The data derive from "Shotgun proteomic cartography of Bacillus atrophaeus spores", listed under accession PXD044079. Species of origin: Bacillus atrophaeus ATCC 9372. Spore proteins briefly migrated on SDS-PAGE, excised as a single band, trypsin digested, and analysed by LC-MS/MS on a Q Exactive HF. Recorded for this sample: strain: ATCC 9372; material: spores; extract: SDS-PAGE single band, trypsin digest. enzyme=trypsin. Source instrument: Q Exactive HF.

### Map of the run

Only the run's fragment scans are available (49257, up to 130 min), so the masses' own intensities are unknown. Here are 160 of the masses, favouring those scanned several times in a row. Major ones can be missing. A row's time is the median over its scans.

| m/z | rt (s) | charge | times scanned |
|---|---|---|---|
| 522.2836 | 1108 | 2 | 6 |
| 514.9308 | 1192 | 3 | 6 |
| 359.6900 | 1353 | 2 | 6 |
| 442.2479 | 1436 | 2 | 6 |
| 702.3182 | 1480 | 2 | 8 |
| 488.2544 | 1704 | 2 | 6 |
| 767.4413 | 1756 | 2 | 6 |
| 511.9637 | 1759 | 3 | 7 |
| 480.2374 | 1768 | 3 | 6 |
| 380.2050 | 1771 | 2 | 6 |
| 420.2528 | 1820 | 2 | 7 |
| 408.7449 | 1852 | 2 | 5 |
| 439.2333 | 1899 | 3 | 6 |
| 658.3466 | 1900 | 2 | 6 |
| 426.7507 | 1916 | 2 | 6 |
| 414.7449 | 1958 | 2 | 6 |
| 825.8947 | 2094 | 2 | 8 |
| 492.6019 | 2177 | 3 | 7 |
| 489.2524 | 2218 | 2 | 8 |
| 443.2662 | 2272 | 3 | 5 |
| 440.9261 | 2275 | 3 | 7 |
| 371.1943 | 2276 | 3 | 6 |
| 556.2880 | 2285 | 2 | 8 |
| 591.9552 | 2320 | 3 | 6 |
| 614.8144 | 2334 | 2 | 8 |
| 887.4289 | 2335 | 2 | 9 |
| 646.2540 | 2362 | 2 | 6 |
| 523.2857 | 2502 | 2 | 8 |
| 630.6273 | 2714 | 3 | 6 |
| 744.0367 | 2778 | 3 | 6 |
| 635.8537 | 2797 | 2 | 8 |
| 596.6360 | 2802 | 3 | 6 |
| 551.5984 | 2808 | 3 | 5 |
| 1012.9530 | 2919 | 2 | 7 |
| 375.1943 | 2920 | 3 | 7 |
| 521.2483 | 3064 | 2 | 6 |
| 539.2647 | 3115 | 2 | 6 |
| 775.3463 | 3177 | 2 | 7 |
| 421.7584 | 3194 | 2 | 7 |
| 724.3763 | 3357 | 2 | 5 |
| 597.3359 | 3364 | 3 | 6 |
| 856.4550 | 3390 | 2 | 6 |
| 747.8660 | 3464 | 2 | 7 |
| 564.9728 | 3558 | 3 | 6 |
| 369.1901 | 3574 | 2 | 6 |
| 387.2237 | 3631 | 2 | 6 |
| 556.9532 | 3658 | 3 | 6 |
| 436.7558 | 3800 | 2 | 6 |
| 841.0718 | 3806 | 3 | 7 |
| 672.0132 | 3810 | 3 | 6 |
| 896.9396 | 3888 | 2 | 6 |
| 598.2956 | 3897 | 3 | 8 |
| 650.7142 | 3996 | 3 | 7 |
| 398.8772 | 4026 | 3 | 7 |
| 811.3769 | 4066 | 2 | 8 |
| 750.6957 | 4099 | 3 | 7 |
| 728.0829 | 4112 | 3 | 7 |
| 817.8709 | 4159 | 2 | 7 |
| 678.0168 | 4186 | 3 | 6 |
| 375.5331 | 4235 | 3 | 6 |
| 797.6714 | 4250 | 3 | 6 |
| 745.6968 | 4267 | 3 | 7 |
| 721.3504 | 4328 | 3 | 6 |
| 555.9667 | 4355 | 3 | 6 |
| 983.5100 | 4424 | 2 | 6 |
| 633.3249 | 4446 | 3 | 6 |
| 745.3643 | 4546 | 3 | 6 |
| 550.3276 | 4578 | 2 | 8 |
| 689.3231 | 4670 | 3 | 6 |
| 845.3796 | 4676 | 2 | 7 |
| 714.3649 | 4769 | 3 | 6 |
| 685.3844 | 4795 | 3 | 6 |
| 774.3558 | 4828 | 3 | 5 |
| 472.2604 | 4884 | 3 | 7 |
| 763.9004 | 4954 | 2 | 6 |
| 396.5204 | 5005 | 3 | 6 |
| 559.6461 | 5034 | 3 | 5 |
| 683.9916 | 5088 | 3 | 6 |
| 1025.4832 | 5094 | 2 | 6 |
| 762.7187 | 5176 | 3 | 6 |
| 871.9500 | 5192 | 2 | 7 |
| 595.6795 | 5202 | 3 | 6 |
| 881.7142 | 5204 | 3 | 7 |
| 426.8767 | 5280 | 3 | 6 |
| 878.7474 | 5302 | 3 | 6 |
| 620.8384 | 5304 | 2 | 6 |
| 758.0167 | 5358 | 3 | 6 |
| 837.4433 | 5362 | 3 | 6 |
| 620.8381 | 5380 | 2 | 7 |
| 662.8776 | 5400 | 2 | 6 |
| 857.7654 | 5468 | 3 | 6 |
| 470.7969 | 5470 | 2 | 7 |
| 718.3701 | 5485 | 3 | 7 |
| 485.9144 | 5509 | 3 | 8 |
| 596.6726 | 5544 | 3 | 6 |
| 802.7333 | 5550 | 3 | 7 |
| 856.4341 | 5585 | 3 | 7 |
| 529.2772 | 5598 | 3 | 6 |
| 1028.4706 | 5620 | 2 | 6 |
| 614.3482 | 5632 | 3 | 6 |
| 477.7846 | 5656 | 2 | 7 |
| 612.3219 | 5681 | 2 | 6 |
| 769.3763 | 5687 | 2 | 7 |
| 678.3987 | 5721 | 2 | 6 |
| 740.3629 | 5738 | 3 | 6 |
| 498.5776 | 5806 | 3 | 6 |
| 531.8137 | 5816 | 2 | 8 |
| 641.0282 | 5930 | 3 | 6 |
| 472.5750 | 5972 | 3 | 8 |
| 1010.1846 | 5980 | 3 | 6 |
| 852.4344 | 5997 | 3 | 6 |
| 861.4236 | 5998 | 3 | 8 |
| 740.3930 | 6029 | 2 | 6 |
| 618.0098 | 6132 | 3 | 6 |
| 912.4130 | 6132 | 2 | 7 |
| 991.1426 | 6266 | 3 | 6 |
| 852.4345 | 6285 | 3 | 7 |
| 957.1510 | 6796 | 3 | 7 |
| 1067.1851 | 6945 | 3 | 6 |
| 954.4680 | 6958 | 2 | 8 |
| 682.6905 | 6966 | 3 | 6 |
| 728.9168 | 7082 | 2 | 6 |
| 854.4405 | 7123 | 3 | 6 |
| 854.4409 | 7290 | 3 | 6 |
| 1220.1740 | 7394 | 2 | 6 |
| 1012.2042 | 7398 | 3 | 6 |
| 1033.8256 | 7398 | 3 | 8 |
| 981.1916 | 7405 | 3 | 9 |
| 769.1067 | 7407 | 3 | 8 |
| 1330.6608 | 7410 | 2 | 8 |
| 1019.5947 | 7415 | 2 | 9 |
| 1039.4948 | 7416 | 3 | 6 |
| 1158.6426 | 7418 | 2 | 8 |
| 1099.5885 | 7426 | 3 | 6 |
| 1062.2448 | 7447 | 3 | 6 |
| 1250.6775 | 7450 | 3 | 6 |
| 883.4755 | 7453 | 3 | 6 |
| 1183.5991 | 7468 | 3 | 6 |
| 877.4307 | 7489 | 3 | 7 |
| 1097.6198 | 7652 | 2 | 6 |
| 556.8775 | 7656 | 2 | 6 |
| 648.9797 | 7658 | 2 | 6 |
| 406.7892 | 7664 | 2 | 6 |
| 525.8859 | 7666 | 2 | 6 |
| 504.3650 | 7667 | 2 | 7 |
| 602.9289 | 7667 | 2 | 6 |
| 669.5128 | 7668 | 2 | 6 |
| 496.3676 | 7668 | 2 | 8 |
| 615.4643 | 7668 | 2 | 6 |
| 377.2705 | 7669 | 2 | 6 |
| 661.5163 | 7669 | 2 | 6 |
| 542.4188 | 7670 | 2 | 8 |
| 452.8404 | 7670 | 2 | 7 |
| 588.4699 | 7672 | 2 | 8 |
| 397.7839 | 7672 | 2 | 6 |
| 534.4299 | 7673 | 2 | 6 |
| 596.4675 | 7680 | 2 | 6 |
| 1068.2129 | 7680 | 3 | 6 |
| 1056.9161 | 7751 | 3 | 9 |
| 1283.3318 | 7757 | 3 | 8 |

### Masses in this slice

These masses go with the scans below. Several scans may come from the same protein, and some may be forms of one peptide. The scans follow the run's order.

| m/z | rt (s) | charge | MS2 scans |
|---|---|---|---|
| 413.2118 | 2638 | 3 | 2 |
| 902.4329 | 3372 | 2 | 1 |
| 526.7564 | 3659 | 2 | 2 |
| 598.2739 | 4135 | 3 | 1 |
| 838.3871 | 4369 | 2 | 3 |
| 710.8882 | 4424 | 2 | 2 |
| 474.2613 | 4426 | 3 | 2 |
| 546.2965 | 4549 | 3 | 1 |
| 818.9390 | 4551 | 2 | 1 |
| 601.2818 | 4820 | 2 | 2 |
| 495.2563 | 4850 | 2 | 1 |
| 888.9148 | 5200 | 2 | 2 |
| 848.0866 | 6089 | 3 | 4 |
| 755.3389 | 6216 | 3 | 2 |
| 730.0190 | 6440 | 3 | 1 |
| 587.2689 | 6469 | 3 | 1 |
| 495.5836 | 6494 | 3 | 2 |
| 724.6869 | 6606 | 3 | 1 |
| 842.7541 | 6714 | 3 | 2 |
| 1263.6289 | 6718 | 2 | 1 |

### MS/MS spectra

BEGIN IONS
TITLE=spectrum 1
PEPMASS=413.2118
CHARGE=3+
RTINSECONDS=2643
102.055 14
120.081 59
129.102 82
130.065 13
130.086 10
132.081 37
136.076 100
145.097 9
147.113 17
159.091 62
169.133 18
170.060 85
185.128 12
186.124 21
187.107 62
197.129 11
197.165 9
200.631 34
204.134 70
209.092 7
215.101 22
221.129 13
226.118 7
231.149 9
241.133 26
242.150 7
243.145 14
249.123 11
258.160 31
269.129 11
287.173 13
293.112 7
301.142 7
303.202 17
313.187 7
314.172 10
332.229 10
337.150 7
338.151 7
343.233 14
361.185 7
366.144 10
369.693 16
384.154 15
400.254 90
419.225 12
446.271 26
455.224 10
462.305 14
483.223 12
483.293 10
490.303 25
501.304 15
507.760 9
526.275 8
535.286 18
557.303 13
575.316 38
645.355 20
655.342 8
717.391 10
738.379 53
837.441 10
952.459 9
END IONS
Labelled peaks:
y1 +K	147.113
y2 +G	204.134
y3 +K	332.229
y4 +N	446.271
y5 +E	575.316
y6 +Y	738.379
y6 2+	369.693
y7 +V	837.441
y7 2+	419.225
y9 2+ +VD	526.275
y1-H2O	129.102
y1-NH3	130.086
y2-H2O	186.124
y2-NH3	187.107
y5-H2O	557.303
a2	258.160
internal-VDV	314.172
Imm-E	102.055
Imm-Y	136.076
Imm-W	159.091
Call: WVDVYENKGK
P(correct): 0.99
Also possible: none
Probable second peptide in the scan: KITFTGSTPVGK (3+), giving y3 303.202, b3 343.233, y4 400.254, b4 490.303, y5 501.304, y7 645.355

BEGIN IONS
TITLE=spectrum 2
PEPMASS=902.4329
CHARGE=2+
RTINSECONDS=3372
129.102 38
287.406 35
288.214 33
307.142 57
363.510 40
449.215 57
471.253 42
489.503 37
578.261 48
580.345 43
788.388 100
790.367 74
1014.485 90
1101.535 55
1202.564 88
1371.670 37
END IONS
Labelled peaks:
y2 +C[+57.0215]K	307.142
y4 +AA	449.215
y5 +E	578.261
y7 +PI	788.388
y9 +PE	1014.485
y11 +TS	1202.564
b5	471.253
b8 +MTS	790.367
y1-H2O	129.102
Call: KAGVDMTSPEPIEAAC[+57.0215]K
P(correct): 0.99
Also possible: none

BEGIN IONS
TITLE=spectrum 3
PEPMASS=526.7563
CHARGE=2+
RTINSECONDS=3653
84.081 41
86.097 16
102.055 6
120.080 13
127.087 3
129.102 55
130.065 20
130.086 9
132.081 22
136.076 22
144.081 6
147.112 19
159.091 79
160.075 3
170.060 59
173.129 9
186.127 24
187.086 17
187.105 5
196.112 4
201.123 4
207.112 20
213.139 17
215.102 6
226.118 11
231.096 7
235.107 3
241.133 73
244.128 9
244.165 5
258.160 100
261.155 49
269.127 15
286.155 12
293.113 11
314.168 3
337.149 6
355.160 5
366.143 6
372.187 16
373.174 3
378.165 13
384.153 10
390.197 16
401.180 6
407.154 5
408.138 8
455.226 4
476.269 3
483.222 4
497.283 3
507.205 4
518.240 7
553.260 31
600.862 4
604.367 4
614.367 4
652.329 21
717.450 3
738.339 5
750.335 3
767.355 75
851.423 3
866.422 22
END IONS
Against scan 1, this peptide measures about 185.12 Da lighter. The peaks in common include that scan's y1. Moved by the same mass: that scan's y4 to 261.155 (y2 here), y5 to 390.197 (y3 here), y6 to 553.260 (y4 here), y7 to 652.329 (y5 here).
Labelled peaks:
y1 +K	147.112
y2 +N	261.155
y3 +E	390.197
y4 +Y	553.260
y5 +V	652.329
y6 +D	767.355
y7 +V	866.422
b2 +WV	286.155
b3 +D	401.180
y1-H2O	129.102
y1-NH3	130.086
y2-NH3	244.128
y3-H2O	372.187
y3-NH3	373.174
y6-NH3	750.335
a2	258.160
precursor-NH3 2+	518.240
internal-VD	215.102
internal-YE	293.113
internal-VDV	314.168
internal-DVY	378.165
internal-YEN	407.154
internal-DVYE	507.205
Imm-K-NH3	84.081
Imm-E	102.055
Imm-Y	136.076
Imm-W	159.091
Call: WVDVYENK
P(correct): 0.99
Also possible: none

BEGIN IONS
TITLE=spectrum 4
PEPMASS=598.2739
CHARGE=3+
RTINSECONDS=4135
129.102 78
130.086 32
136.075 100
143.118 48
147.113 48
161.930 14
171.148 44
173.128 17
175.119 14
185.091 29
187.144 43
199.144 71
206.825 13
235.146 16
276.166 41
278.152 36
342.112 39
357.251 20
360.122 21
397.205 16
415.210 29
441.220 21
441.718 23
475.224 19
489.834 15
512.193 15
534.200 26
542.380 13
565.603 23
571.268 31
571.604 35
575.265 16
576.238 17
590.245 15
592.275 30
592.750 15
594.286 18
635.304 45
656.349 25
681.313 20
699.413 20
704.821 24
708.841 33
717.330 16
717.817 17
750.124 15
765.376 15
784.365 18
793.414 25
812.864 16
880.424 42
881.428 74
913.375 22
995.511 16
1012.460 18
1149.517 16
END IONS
Labelled peaks:
y1 +K	147.113
y2 +M	278.152
y3 +H	415.210
y5 +QI	656.349
y6 +H	793.414
y6 2+	397.205
y10 2+	635.304
y11 2+ +F	708.841
y1-H2O	129.102
y1-NH3	130.086
b3-NH3	360.122
precursor-H2O 3+	592.275
Call: QTM[+15.9949]FAEFEHQIHMK
P(correct): 0.99
Also possible: none

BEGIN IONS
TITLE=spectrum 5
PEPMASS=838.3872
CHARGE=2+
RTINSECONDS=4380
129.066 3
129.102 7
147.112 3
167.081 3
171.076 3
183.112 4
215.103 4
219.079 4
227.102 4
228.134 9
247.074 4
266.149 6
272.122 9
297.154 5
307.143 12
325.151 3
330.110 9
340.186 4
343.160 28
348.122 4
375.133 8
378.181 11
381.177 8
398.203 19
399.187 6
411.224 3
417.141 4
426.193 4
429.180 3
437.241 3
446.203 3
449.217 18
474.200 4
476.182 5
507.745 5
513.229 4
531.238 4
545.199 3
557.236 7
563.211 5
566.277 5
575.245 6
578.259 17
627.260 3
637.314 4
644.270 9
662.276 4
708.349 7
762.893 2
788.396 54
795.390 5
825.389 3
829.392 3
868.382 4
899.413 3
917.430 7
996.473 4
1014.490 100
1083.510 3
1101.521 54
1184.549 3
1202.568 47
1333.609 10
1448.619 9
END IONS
Relative to scan 2, this peptide measures about 128.09 Da lighter. Recurring here: that scan's y2, y4, y5, y7, y9 and y11. Shifted by that mass: scan 2's b5 to 343.160 (b4 here), b8 to 662.276 (b7 here).
Labelled peaks:
y1 +K	147.112
y2 +C[+57.0215]	307.143
y3 +A	378.181
y4 +A	449.217
y5 +E	578.259
y7 +PI	788.396
y8 +E	917.430
y9 +P	1014.490
y9 2+	507.745
y10 +S	1101.521
y11 +T	1202.568
y12 +M	1333.609
b2 +AG	129.066
b3 +V	228.134
b4 +D	343.160
b5 +M	474.200
b6 +T	575.245
b7 +S	662.276
y1-H2O	129.102
y9-H2O	996.473
y10-H2O	1083.510
y11-H2O	1184.549
b4-H2O	325.151
b6-H2O	557.236
b7-H2O	644.270
a5	446.203
internal-VD	215.103
internal-DM-CO	219.079
internal-PE	227.102
internal-DM	247.074
internal-GVD	272.122
internal-DMT-H2O	330.110
internal-EPI	340.186
internal-DMT	348.122
internal-PIEA	411.224
internal-PEPI	437.241
internal-PEPIE	566.277
internal-PEPIEA	637.314
Call: AGVDMTSPEPIEAAC[+57.0215]K
P(correct): 0.99
Also possible: none

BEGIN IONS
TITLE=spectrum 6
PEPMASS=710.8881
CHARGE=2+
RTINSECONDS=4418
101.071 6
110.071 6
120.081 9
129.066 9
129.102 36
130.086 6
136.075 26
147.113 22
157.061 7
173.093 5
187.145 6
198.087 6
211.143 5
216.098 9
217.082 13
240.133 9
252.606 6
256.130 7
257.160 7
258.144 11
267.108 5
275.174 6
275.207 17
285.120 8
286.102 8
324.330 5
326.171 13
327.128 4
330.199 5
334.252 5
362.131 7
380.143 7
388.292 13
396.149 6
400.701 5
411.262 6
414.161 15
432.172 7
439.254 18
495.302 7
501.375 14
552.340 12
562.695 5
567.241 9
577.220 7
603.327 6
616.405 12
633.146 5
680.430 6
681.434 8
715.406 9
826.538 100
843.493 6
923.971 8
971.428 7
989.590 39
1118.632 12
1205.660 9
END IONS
Labelled peaks:
y1 +K	147.113
y2 +K	275.207
y3 +L	388.292
y4 +I	501.375
y5 +D	616.405
y7 +PI	826.538
y8 +Y	989.590
y8 2+	495.302
y9 +E	1118.632
y10 +S	1205.660
b2 +AG	129.066
b3 +S	216.098
b5 +SE	432.172
y1-H2O	129.102
y1-NH3	130.086
b3-H2O	198.087
b4-H2O	285.120
b5-H2O	414.161
b6-H2O	577.220
a2	101.071
internal-PI	211.143
internal-SE	217.082
internal-PID	326.171
internal-SEY-H2O	362.131
internal-SEY	380.143
internal-PIDI	439.254
internal-PIDIL	552.340
internal-PIDILK	680.430
Imm-Y	136.075
Call: AGSSEYPIDILKK
P(correct): 0.99
Also possible: none

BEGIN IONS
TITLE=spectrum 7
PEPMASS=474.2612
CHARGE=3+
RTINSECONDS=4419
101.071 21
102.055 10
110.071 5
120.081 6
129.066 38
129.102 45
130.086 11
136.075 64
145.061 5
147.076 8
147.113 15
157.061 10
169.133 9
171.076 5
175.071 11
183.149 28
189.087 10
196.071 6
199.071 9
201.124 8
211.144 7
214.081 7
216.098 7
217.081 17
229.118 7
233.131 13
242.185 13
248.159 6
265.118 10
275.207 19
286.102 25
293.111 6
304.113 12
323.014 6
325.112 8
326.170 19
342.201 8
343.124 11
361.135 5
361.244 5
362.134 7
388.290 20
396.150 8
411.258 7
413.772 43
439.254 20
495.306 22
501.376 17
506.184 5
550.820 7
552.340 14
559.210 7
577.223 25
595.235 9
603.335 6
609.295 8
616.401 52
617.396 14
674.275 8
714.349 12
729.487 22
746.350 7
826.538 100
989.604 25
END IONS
The same neutral mass as scan 6, in a different charge state and at about the same time. The peaks in common include that scan's y1, y2, y3, y4, y5, y7, y8 and y8 2+.
Labelled peaks:
y1 +K	147.113
y2 +K	275.207
y3 +L	388.290
y4 +I	501.376
y5 +D	616.401
y6 +I	729.487
y7 +P	826.538
y7 2+	413.772
y8 +Y	989.604
y8 2+	495.306
b2 +AG	129.066
b3 +S	216.098
b6 +SEY	595.235
y1-H2O	129.102
y1-NH3	130.086
y9-H2O 2+	550.820
b6-H2O	577.223
b7-H2O	674.275
a2	101.071
internal-GS	145.061
internal-SS-CO	147.076
internal-SS-H2O	157.061
internal-SS	175.071
internal-PI-CO	183.149
internal-SE-CO	189.087
internal-SE-H2O	199.071
internal-ID-CO	201.124
internal-PI	211.144
internal-SE	217.081
internal-ID	229.118
internal-LK	242.185
internal-EY-CO	265.118
internal-SSE-H2O	286.102
internal-EY	293.111
internal-SSE	304.113
internal-PID	326.170
internal-IDI	342.201
internal-GSSE	361.135
internal-PIDI	439.254
internal-PIDIL	552.340
Imm-E	102.055
Imm-Y	136.075
Call: AGSSEYPIDILKK
P(correct): 0.99
Also possible: none

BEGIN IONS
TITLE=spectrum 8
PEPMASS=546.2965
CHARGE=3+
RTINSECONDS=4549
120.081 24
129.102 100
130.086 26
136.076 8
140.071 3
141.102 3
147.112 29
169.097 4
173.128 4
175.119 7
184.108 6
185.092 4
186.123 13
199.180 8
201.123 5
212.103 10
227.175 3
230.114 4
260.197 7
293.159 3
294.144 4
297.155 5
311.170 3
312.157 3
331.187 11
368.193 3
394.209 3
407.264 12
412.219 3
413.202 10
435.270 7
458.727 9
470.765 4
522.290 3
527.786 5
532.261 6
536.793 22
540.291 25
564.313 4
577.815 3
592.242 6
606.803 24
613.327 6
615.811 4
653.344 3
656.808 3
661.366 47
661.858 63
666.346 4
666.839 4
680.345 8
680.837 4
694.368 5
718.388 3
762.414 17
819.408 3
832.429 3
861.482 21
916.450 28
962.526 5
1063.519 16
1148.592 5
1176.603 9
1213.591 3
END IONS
Labelled peaks:
y1 +K	147.112
y2 +L	260.197
y3 +F	407.264
y4 +D	522.290
y7 2+ +RYV	470.765
y9 2+ +VD	577.815
y10 2+ +A	613.327
y11 2+ +P	661.858
b4	412.219
b11 2+	615.811
y1-H2O	129.102
y1-NH3	130.086
y11-NH3 2+	653.344
b3-H2O	297.155
b4-H2O	394.209
b6-H2O	564.313
b11-NH3	1213.591
b11-H2O 2+	606.803
precursor-H2O 3+	540.291
Imm-F	120.081
Imm-Y	136.076
Call: EGKPAVDRYVDFLK
P(correct): 0.99
Also possible: none

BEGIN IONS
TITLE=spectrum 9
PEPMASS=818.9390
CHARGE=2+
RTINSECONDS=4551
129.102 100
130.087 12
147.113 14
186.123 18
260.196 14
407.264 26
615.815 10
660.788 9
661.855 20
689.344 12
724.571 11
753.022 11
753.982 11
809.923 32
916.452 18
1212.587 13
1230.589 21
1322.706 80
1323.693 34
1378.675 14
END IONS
The same neutral mass as scan 8, at another charge and at about the same time. Shared peaks include scan 8's b11 2+, y1, y2, y3 and y11 2+.
Labelled peaks:
y1 +K	147.113
y2 +L	260.196
y3 +F	407.264
y11	1322.706
y11 2+	661.855
b11 2+	615.815
b12 2+ +F	689.344
y1-H2O	129.102
y1-NH3	130.087
b11-H2O	1212.587
precursor-H2O 2+	809.923
internal-GK	186.123
Call: EGKPAVDRYVDFLK
P(correct): 0.90
Also possible: none

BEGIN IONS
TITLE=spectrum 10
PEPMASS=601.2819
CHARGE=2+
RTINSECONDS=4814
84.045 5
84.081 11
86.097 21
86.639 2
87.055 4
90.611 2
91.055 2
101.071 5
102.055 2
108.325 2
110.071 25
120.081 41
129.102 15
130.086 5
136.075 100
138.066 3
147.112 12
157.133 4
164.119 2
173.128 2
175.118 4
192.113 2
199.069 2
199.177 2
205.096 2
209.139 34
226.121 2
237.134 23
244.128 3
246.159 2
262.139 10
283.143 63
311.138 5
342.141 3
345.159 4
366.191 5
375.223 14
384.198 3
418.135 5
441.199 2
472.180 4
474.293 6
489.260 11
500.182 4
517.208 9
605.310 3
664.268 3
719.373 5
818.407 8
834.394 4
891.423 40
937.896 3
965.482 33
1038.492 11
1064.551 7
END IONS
Labelled peaks:
y1 +K	147.112
y2 +D	262.139
y3 +I	375.223
y4 +V	474.293
y6 +NM	719.373
y7 +D	834.394
y8 +G	891.423
y9 +F	1038.492
b2 +YF	311.138
y1-H2O	129.102
y1-NH3	130.086
y2-H2O	244.128
a2	283.143
internal-FG	205.096
internal-NMV	345.159
internal-GDNM	418.135
Imm-K-NH3	84.081
Imm-L/I	86.097
Imm-N	87.055
Imm-F	120.081
Imm-Y	136.075
Call: YFGDNMVIDK
P(correct): 0.99
Also possible: none

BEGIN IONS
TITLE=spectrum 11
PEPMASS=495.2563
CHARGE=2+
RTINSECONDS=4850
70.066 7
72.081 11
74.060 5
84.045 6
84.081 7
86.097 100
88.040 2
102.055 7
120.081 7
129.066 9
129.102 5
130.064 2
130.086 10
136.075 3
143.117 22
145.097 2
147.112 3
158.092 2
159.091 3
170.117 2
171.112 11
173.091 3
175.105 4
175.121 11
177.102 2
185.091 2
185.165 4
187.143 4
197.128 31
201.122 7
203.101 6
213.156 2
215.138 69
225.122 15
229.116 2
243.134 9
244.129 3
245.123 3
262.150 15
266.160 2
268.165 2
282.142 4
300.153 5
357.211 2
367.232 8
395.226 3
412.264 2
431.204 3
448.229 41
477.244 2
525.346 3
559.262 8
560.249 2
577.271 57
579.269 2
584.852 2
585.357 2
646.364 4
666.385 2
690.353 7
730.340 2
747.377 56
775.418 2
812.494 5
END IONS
Labelled peaks:
y1 +R	175.121
y2 +S	262.150
y3 +W	448.229
y4 +E	577.271
y5 +L	690.353
y6 +G	747.377
b2 +EI	243.134
b3 +G	300.153
y1-NH3	158.092
y2-NH3	245.123
y3-NH3	431.204
y4-H2O	559.262
y4-NH3	560.249
b2-H2O	225.122
b3-H2O	282.142
b4-H2O	395.226
a1	102.055
a2	215.138
internal-IG-CO	143.117
internal-IG	171.112
Imm-E-H2O	84.045
Imm-L/I	86.097
Imm-W	159.091
Call: EIGLEWSR
P(correct): 0.99
Also possible: none

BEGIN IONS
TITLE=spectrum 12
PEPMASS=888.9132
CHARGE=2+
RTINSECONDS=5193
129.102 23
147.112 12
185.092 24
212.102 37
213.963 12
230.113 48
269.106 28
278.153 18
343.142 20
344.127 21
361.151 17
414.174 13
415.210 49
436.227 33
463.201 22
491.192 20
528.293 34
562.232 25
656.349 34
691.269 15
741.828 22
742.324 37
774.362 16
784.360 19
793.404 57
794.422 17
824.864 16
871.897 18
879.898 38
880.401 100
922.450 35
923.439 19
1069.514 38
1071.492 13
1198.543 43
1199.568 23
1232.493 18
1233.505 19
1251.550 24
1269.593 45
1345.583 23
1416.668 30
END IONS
Relative to scan 4, this peptide measures about 15.99 Da lighter. Recurring here: scan 4's y1, y2, y3, y5 and y6.
Labelled peaks:
y1 +K	147.112
y2 +M	278.153
y3 +H	415.210
y4 +I	528.293
y5 +Q	656.349
y6 +H	793.404
y7 +E	922.450
y8 +F	1069.514
y9 +E	1198.543
y10 +A	1269.593
y11 +F	1416.668
y12 2+ +M	774.362
b2 +QT	230.113
b3 +M	361.151
y1-H2O	129.102
b2-H2O	212.102
b3-H2O	343.142
b3-NH3	344.127
b4-NH3	491.192
b5-NH3	562.232
b6-NH3	691.269
b10-NH3	1232.493
b11-NH3	1345.583
b12-NH3 2+	741.828
precursor-H2O 2+	879.898
precursor-NH3 2+	880.401
internal-HM	269.106
internal-FEH	414.174
b12-NH3 2+ M+1	742.324
b10-NH3 M+1	1233.505
Call: QTMFAEFEHQIHMK
P(correct): 0.99
Also possible: none

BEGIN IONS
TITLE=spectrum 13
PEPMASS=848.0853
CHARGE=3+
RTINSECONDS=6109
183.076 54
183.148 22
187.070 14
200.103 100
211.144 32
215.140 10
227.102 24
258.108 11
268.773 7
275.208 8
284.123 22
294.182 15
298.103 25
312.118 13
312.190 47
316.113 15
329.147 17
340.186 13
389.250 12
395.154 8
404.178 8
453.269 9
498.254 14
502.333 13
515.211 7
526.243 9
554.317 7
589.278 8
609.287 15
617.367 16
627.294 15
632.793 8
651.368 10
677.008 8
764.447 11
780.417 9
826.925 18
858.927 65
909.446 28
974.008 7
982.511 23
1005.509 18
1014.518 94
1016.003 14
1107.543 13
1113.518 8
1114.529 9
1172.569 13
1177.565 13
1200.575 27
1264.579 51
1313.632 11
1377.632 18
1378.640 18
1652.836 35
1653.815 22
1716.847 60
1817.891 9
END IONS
Labelled peaks:
y2 +KK	275.208
y3 +N	389.250
y4 +L	502.333
y5 +D	617.367
y6 +Y	780.417
y9 +SM[+15.9949]Y	1177.565
y9 2+	589.278
y10 +S	1264.579
y10 2+	632.793
y14	1716.847
y14 2+	858.927
y15 +T	1817.891
y15 2+	909.446
y17 2+ +PL	1014.518
y19 2+ +GE	1107.543
b2 +AQ	200.103
b3 +E	329.147
b5 +GE	515.211
y14-CH4SO 2+	826.925
y17-H2O 2+	1005.509
b2-NH3	183.076
b3-NH3	312.118
internal-PL-CO	183.148
internal-EG	187.070
internal-PL	211.144
internal-LT	215.140
internal-EP	227.102
internal-QE	258.108
internal-GEP	284.123
internal-PLT-H2O	294.182
internal-EGE-H2O	298.103
internal-PLT	312.190
internal-EGE	316.113
internal-EPL	340.186
internal-PELL	453.269
internal-PLTPEL	651.368
Call: AQEGEPLTPELLSSM[+15.9949]YYDLNKK
P(correct): 0.99
Also possible: none

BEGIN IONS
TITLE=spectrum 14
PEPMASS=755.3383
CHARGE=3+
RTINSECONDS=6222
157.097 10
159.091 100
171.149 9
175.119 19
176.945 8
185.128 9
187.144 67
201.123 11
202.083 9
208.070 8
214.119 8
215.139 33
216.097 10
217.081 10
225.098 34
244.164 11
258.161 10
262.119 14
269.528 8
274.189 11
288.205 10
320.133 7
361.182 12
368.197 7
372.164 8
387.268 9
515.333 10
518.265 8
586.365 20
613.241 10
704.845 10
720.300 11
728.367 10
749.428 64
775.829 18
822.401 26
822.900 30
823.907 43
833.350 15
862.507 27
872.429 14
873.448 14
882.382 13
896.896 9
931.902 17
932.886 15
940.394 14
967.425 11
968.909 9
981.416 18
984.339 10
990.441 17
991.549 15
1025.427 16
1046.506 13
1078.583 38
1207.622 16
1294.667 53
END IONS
Labelled peaks: nothing assigned
Call: not identified

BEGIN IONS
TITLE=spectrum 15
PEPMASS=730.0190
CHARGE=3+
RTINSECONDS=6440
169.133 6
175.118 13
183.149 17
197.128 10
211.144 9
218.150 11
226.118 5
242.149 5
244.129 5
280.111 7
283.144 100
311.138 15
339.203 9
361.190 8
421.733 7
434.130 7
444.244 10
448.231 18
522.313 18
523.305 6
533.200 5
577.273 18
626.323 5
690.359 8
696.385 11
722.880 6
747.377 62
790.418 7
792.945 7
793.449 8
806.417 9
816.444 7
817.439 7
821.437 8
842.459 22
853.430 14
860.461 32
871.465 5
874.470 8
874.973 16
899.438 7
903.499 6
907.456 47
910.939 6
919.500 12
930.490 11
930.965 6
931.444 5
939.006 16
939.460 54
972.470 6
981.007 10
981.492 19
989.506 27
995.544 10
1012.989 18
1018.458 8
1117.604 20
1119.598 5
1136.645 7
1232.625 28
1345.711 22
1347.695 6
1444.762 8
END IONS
Relative to scan 11, this peptide measures about 1198.54 Da heavier. The peaks in common include scan 11's y1, y3, y4, y5 and y6.
Labelled peaks:
y1 +R	175.118
y3 +WS	448.231
y4 +E	577.273
y5 +L	690.359
y6 +G	747.377
y7 +I	860.461
y8 +E	989.506
y9 +K	1117.604
y10 +D	1232.625
y11 +I	1345.711
y12 +V	1444.762
y14 2+ +NM[+15.9949]	853.430
y15 2+ +D	910.939
y16 2+ +G	939.460
y17 2+ +F	1012.989
b2 +YF	311.138
y7-H2O	842.459
y7-H2O 2+	421.733
y8-NH3	972.470
y14-CH4SO 2+	821.437
y16-CH4SO 2+	907.456
a2	283.144
internal-DK	244.129
Call: YFGDNM[+15.9949]VIDKEIGLEWSR
P(correct): 0.99
Also possible: none

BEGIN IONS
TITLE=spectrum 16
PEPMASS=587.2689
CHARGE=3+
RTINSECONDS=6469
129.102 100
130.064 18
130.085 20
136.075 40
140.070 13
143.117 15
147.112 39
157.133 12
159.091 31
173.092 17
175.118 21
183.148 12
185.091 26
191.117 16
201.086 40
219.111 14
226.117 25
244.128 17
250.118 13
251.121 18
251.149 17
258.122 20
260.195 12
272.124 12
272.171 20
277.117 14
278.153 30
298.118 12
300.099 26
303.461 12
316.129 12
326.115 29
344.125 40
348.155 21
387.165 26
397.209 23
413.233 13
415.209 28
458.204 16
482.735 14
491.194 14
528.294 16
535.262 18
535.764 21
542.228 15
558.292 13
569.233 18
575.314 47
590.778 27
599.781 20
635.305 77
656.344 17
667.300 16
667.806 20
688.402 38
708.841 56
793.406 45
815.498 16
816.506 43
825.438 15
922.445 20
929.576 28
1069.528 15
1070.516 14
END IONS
Against scan 12, the neutral mass is about 17.03 Da lighter. Shared peaks include scan 12's y1, y2, y3, y4, y5, y6, y7 and y8. Shifted by that mass: scan 12's b3 to 344.125.
Labelled peaks:
y1 +K	147.112
y2 +M	278.153
y3 +H	415.209
y4 +I	528.294
y5 +Q	656.344
y6 +H	793.406
y6 2+	397.209
y7 +E	922.445
y8 +F	1069.528
y8 2+	535.262
y9 2+ +E	599.781
y10 2+ +A	635.305
y11 2+ +F	708.841
b3 +[-17.0265]-QTM	344.125
b4 +F	491.194
y1-H2O	129.102
y1-NH3	130.085
y9-H2O 2+	590.778
b3-H2O	326.115
a2	185.091
a3	316.129
internal-FAE	348.155
y8 2+ M+1	535.764
Call: [-17.0265]-QTMFAEFEHQIHMK
P(correct): 0.99
Also possible: none

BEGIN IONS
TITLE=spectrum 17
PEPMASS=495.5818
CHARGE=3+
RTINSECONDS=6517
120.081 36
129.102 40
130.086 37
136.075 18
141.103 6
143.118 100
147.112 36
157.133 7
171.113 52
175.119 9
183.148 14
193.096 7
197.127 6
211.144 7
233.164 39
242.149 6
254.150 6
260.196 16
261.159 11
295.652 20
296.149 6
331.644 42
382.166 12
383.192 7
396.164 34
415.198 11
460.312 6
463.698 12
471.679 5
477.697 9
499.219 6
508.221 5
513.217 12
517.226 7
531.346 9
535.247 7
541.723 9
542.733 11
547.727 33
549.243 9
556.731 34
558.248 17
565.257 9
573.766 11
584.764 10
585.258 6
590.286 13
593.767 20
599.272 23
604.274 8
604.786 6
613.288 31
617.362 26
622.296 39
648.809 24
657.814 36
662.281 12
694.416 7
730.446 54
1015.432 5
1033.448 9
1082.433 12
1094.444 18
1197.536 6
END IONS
Labelled peaks:
y1 +K	147.112
y2 +L	260.196
y4 +SI	460.312
y5 +A	531.346
y6 +Y	694.416
y9 +GD[+37.9469]E	1033.448
y9 2+	517.226
y10 2+ +L	573.766
y11 2+ +P	622.296
y11 3+	415.198
y12 2+ +A	657.814
b2 +GL	171.113
b3 +A	242.149
b7	662.281
y1-H2O	129.102
y1-NH3	130.086
y9-H2O	1015.432
y9-H2O 2+	508.221
y10-NH3 2+	565.257
y11-H2O 2+	613.288
y12-H2O 2+	648.809
b11-H2O	1094.444
a2	143.118
internal-PL-CO	183.148
internal-PL	211.144
Imm-Y	136.075
Call: GLAPLGDEYASILK + a calcium ion in place of two protons (+37.947 Da) (site open)
P(correct): 0.90
Also possible: none

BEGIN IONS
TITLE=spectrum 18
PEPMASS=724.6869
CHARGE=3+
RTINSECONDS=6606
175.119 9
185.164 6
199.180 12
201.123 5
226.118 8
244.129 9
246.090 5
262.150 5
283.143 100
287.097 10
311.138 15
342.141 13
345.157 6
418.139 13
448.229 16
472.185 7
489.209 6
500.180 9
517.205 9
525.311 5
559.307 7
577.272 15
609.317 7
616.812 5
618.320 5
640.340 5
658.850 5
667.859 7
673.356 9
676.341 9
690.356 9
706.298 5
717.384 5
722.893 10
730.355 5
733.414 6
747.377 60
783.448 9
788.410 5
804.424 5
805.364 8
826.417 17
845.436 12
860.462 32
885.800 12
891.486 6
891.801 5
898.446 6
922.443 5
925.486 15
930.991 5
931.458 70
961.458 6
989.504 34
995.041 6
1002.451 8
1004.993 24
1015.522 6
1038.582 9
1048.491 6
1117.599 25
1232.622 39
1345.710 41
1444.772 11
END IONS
Against scan 15, this peptide measures about 16.00 Da lighter. Shared peaks include scan 15's y5, y6, y7, y8, y9, y10, y11 and y12. Shifted by that mass, divided by the ion's charge: scan 15's y14 2+ to 845.436, y16 2+ to 931.458, y17 2+ to 1004.993.
Labelled peaks:
y1 +R	175.119
y2 +S	262.150
y3 +W	448.229
y4 +E	577.272
y5 +L	690.356
y6 +G	747.377
y7 +I	860.462
y8 +E	989.504
y9 +K	1117.599
y9 2+	559.307
y10 +D	1232.622
y10 2+	616.812
y11 +I	1345.710
y11 2+	673.356
y12 +V	1444.772
y12 2+	722.893
y13 2+ +M	788.410
y14 2+ +N	845.436
y16 2+ +GD	931.458
y17 2+ +F	1004.993
b2 +YF	311.138
y6-NH3	730.355
a2	283.143
internal-DK	244.129
internal-NM	246.090
internal-GDN	287.097
internal-NMV	345.157
internal-GDNM	418.139
Call: YFGDNMVIDKEIGLEWSR
P(correct): 0.99
Also possible: none

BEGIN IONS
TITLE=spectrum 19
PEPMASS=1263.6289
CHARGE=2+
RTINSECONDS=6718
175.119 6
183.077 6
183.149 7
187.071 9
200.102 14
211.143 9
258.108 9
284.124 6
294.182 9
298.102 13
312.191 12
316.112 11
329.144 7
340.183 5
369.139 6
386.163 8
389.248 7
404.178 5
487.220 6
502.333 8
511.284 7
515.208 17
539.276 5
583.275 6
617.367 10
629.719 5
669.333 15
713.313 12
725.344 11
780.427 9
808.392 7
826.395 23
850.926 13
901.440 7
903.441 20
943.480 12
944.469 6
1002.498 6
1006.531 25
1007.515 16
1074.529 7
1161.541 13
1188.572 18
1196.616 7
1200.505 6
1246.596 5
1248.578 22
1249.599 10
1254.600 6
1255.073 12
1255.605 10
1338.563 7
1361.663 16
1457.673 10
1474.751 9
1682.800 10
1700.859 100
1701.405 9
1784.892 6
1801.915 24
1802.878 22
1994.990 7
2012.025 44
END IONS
Against scan 13, this peptide measures about 15.99 Da lighter. Shared peaks include that scan's b2, b3, b5, y3, y4, y5 and y6. Shifted by that mass, divided by the ion's charge: that scan's y10 to 1248.578, y14 to 1700.859, y14 2+ to 850.926, y15 to 1801.915, y15 2+ to 901.440.
Labelled peaks:
y3 +NKK	389.248
y4 +L	502.333
y5 +D	617.367
y6 +Y	780.427
y7 +Y	943.480
y8 +M	1074.529
y9 +S	1161.541
y10 +S	1248.578
y11 +L	1361.663
y12 +L	1474.751
y14 +PE	1700.859
y14 2+	850.926
y15 +T	1801.915
y15 2+	901.440
y17 +PL	2012.025
y17 2+	1006.531
b2 +AQ	200.102
b3 +E	329.144
b4 +G	386.163
b5 +E	515.208
b7 +PL	725.344
b8 +T	826.395
y15-NH3	1784.892
y17-NH3	1994.990
b2-NH3	183.077
b4-NH3	369.139
b8-H2O	808.392
precursor-H2O 2+	1254.600
internal-PL-CO	183.149
internal-EG	187.071
internal-PL	211.143
internal-QE	258.108
internal-GEP	284.124
internal-PLT-H2O	294.182
internal-EGE-H2O	298.102
internal-PLT	312.191
internal-EGE	316.112
internal-EPL	340.183
Call: AQEGEPLTPELLSSMYYDLNKK
P(correct): 0.99
Also possible: none

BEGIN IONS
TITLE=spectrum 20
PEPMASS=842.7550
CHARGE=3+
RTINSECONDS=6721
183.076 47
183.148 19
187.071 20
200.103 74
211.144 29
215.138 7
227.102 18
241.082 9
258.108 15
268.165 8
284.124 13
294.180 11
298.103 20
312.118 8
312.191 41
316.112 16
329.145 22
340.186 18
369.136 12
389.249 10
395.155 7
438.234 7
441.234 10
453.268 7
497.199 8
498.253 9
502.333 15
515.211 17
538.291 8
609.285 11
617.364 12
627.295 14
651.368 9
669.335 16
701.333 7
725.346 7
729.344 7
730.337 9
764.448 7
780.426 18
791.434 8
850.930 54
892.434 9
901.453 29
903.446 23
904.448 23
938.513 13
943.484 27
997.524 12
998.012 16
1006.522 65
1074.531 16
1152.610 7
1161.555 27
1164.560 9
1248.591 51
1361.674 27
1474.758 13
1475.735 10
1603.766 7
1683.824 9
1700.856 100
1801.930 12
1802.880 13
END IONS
The same neutral mass as scan 19, in a different charge state and at about the same time. Shared peaks include that scan's y9, y10, y11, y12, y14, y14 2+, y15 2+ and y17 2+.
Labelled peaks:
y3 +NKK	389.249
y4 +L	502.333
y5 +D	617.364
y6 +Y	780.426
y7 +Y	943.484
y8 +M	1074.531
y9 +S	1161.555
y10 +S	1248.591
y11 +L	1361.674
y12 +L	1474.758
y14 +PE	1700.856
y14 2+	850.930
y15 2+ +T	901.453
y17 2+ +PL	1006.522
b2 +AQ	200.103
b3 +E	329.145
b5 +GE	515.211
b7 +PL	725.346
y14-NH3	1683.824
y17-H2O 2+	997.524
y17-NH3 2+	998.012
b2-NH3	183.076
b3-NH3	312.118
b4-NH3	369.136
b5-H2O	497.199
internal-PL-CO	183.148
internal-EG	187.071
internal-PL	211.144
internal-LT	215.138
internal-EP	227.102
internal-QE	258.108
internal-GEP	284.124
internal-PLT-H2O	294.180
internal-EGE-H2O	298.103
internal-PLT	312.191
internal-EGE	316.112
internal-EPL	340.186
internal-EPLT	441.234
internal-PELL	453.268
internal-PLTPEL	651.368
Call: AQEGEPLTPELLSSMYYDLNKK
P(correct): 0.99
Also possible: none

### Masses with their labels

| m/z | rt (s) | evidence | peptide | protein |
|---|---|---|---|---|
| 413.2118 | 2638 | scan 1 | WVDVYENKGK | Oligopeptidase F (A0ABM5LV82) |
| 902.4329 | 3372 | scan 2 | KAGVDMTSPEPIEAAC[+57.0215]K | Oligopeptidase F (A0ABM5LV82) |
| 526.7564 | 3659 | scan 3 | WVDVYENK | Oligopeptidase F (A0ABM5LV82) |
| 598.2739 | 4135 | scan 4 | QTM[+15.9949]FAEFEHQIHMK | Oligopeptidase F (A0ABM5LV82) |
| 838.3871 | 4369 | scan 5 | AGVDMTSPEPIEAAC[+57.0215]K | Oligopeptidase F (A0ABM5LV82) |
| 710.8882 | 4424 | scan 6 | AGSSEYPIDILKK | Oligopeptidase F (A0ABM5LV82) |
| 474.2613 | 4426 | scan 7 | AGSSEYPIDILKK | Oligopeptidase F (A0ABM5LV82) |
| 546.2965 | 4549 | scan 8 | EGKPAVDRYVDFLK | Oligopeptidase F (A0ABM5LV82) |
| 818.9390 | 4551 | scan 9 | EGKPAVDRYVDFLK | Oligopeptidase F (A0ABM5LV82) |
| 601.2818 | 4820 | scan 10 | YFGDNMVIDK | Oligopeptidase F (A0ABM5LV82) |
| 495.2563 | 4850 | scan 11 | EIGLEWSR | Oligopeptidase F (A0ABM5LV82) |
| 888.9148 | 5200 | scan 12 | QTMFAEFEHQIHMK | Oligopeptidase F (A0ABM5LV82) |
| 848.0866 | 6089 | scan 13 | AQEGEPLTPELLSSM[+15.9949]YYDLNKK | Oligopeptidase F (A0ABM5LV82) |
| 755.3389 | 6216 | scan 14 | unassigned | - |
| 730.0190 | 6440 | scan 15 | YFGDNM[+15.9949]VIDKEIGLEWSR | Oligopeptidase F (A0ABM5LV82) |
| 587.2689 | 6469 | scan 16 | [-17.0265]-QTMFAEFEHQIHMK | Oligopeptidase F (A0ABM5LV82) |
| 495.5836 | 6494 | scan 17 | GLAPLGDEYASILK and a calcium ion in place of two protons (+37.947 Da), position not fixed by the fragments | Oligopeptidase F (A0ABM5LV82) |
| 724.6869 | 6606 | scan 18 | YFGDNMVIDKEIGLEWSR | Oligopeptidase F (A0ABM5LV82) |
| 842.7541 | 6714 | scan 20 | AQEGEPLTPELLSSMYYDLNKK | Oligopeptidase F (A0ABM5LV82) |
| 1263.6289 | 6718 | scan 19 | AQEGEPLTPELLSSMYYDLNKK | Oligopeptidase F (A0ABM5LV82) |

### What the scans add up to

- Scans 1, 2, 3, 4, 5, 6, 7, 8, 9, 10, 11, 12, 13, 15, 16, 17, 18, 19 and 20: 12 peptides of Oligopeptidase F (BATR1942_03410, A0ABM5LV82). These scans cover residues 395-408, 415-424, 526-579 and 609-651 of its 670 residues.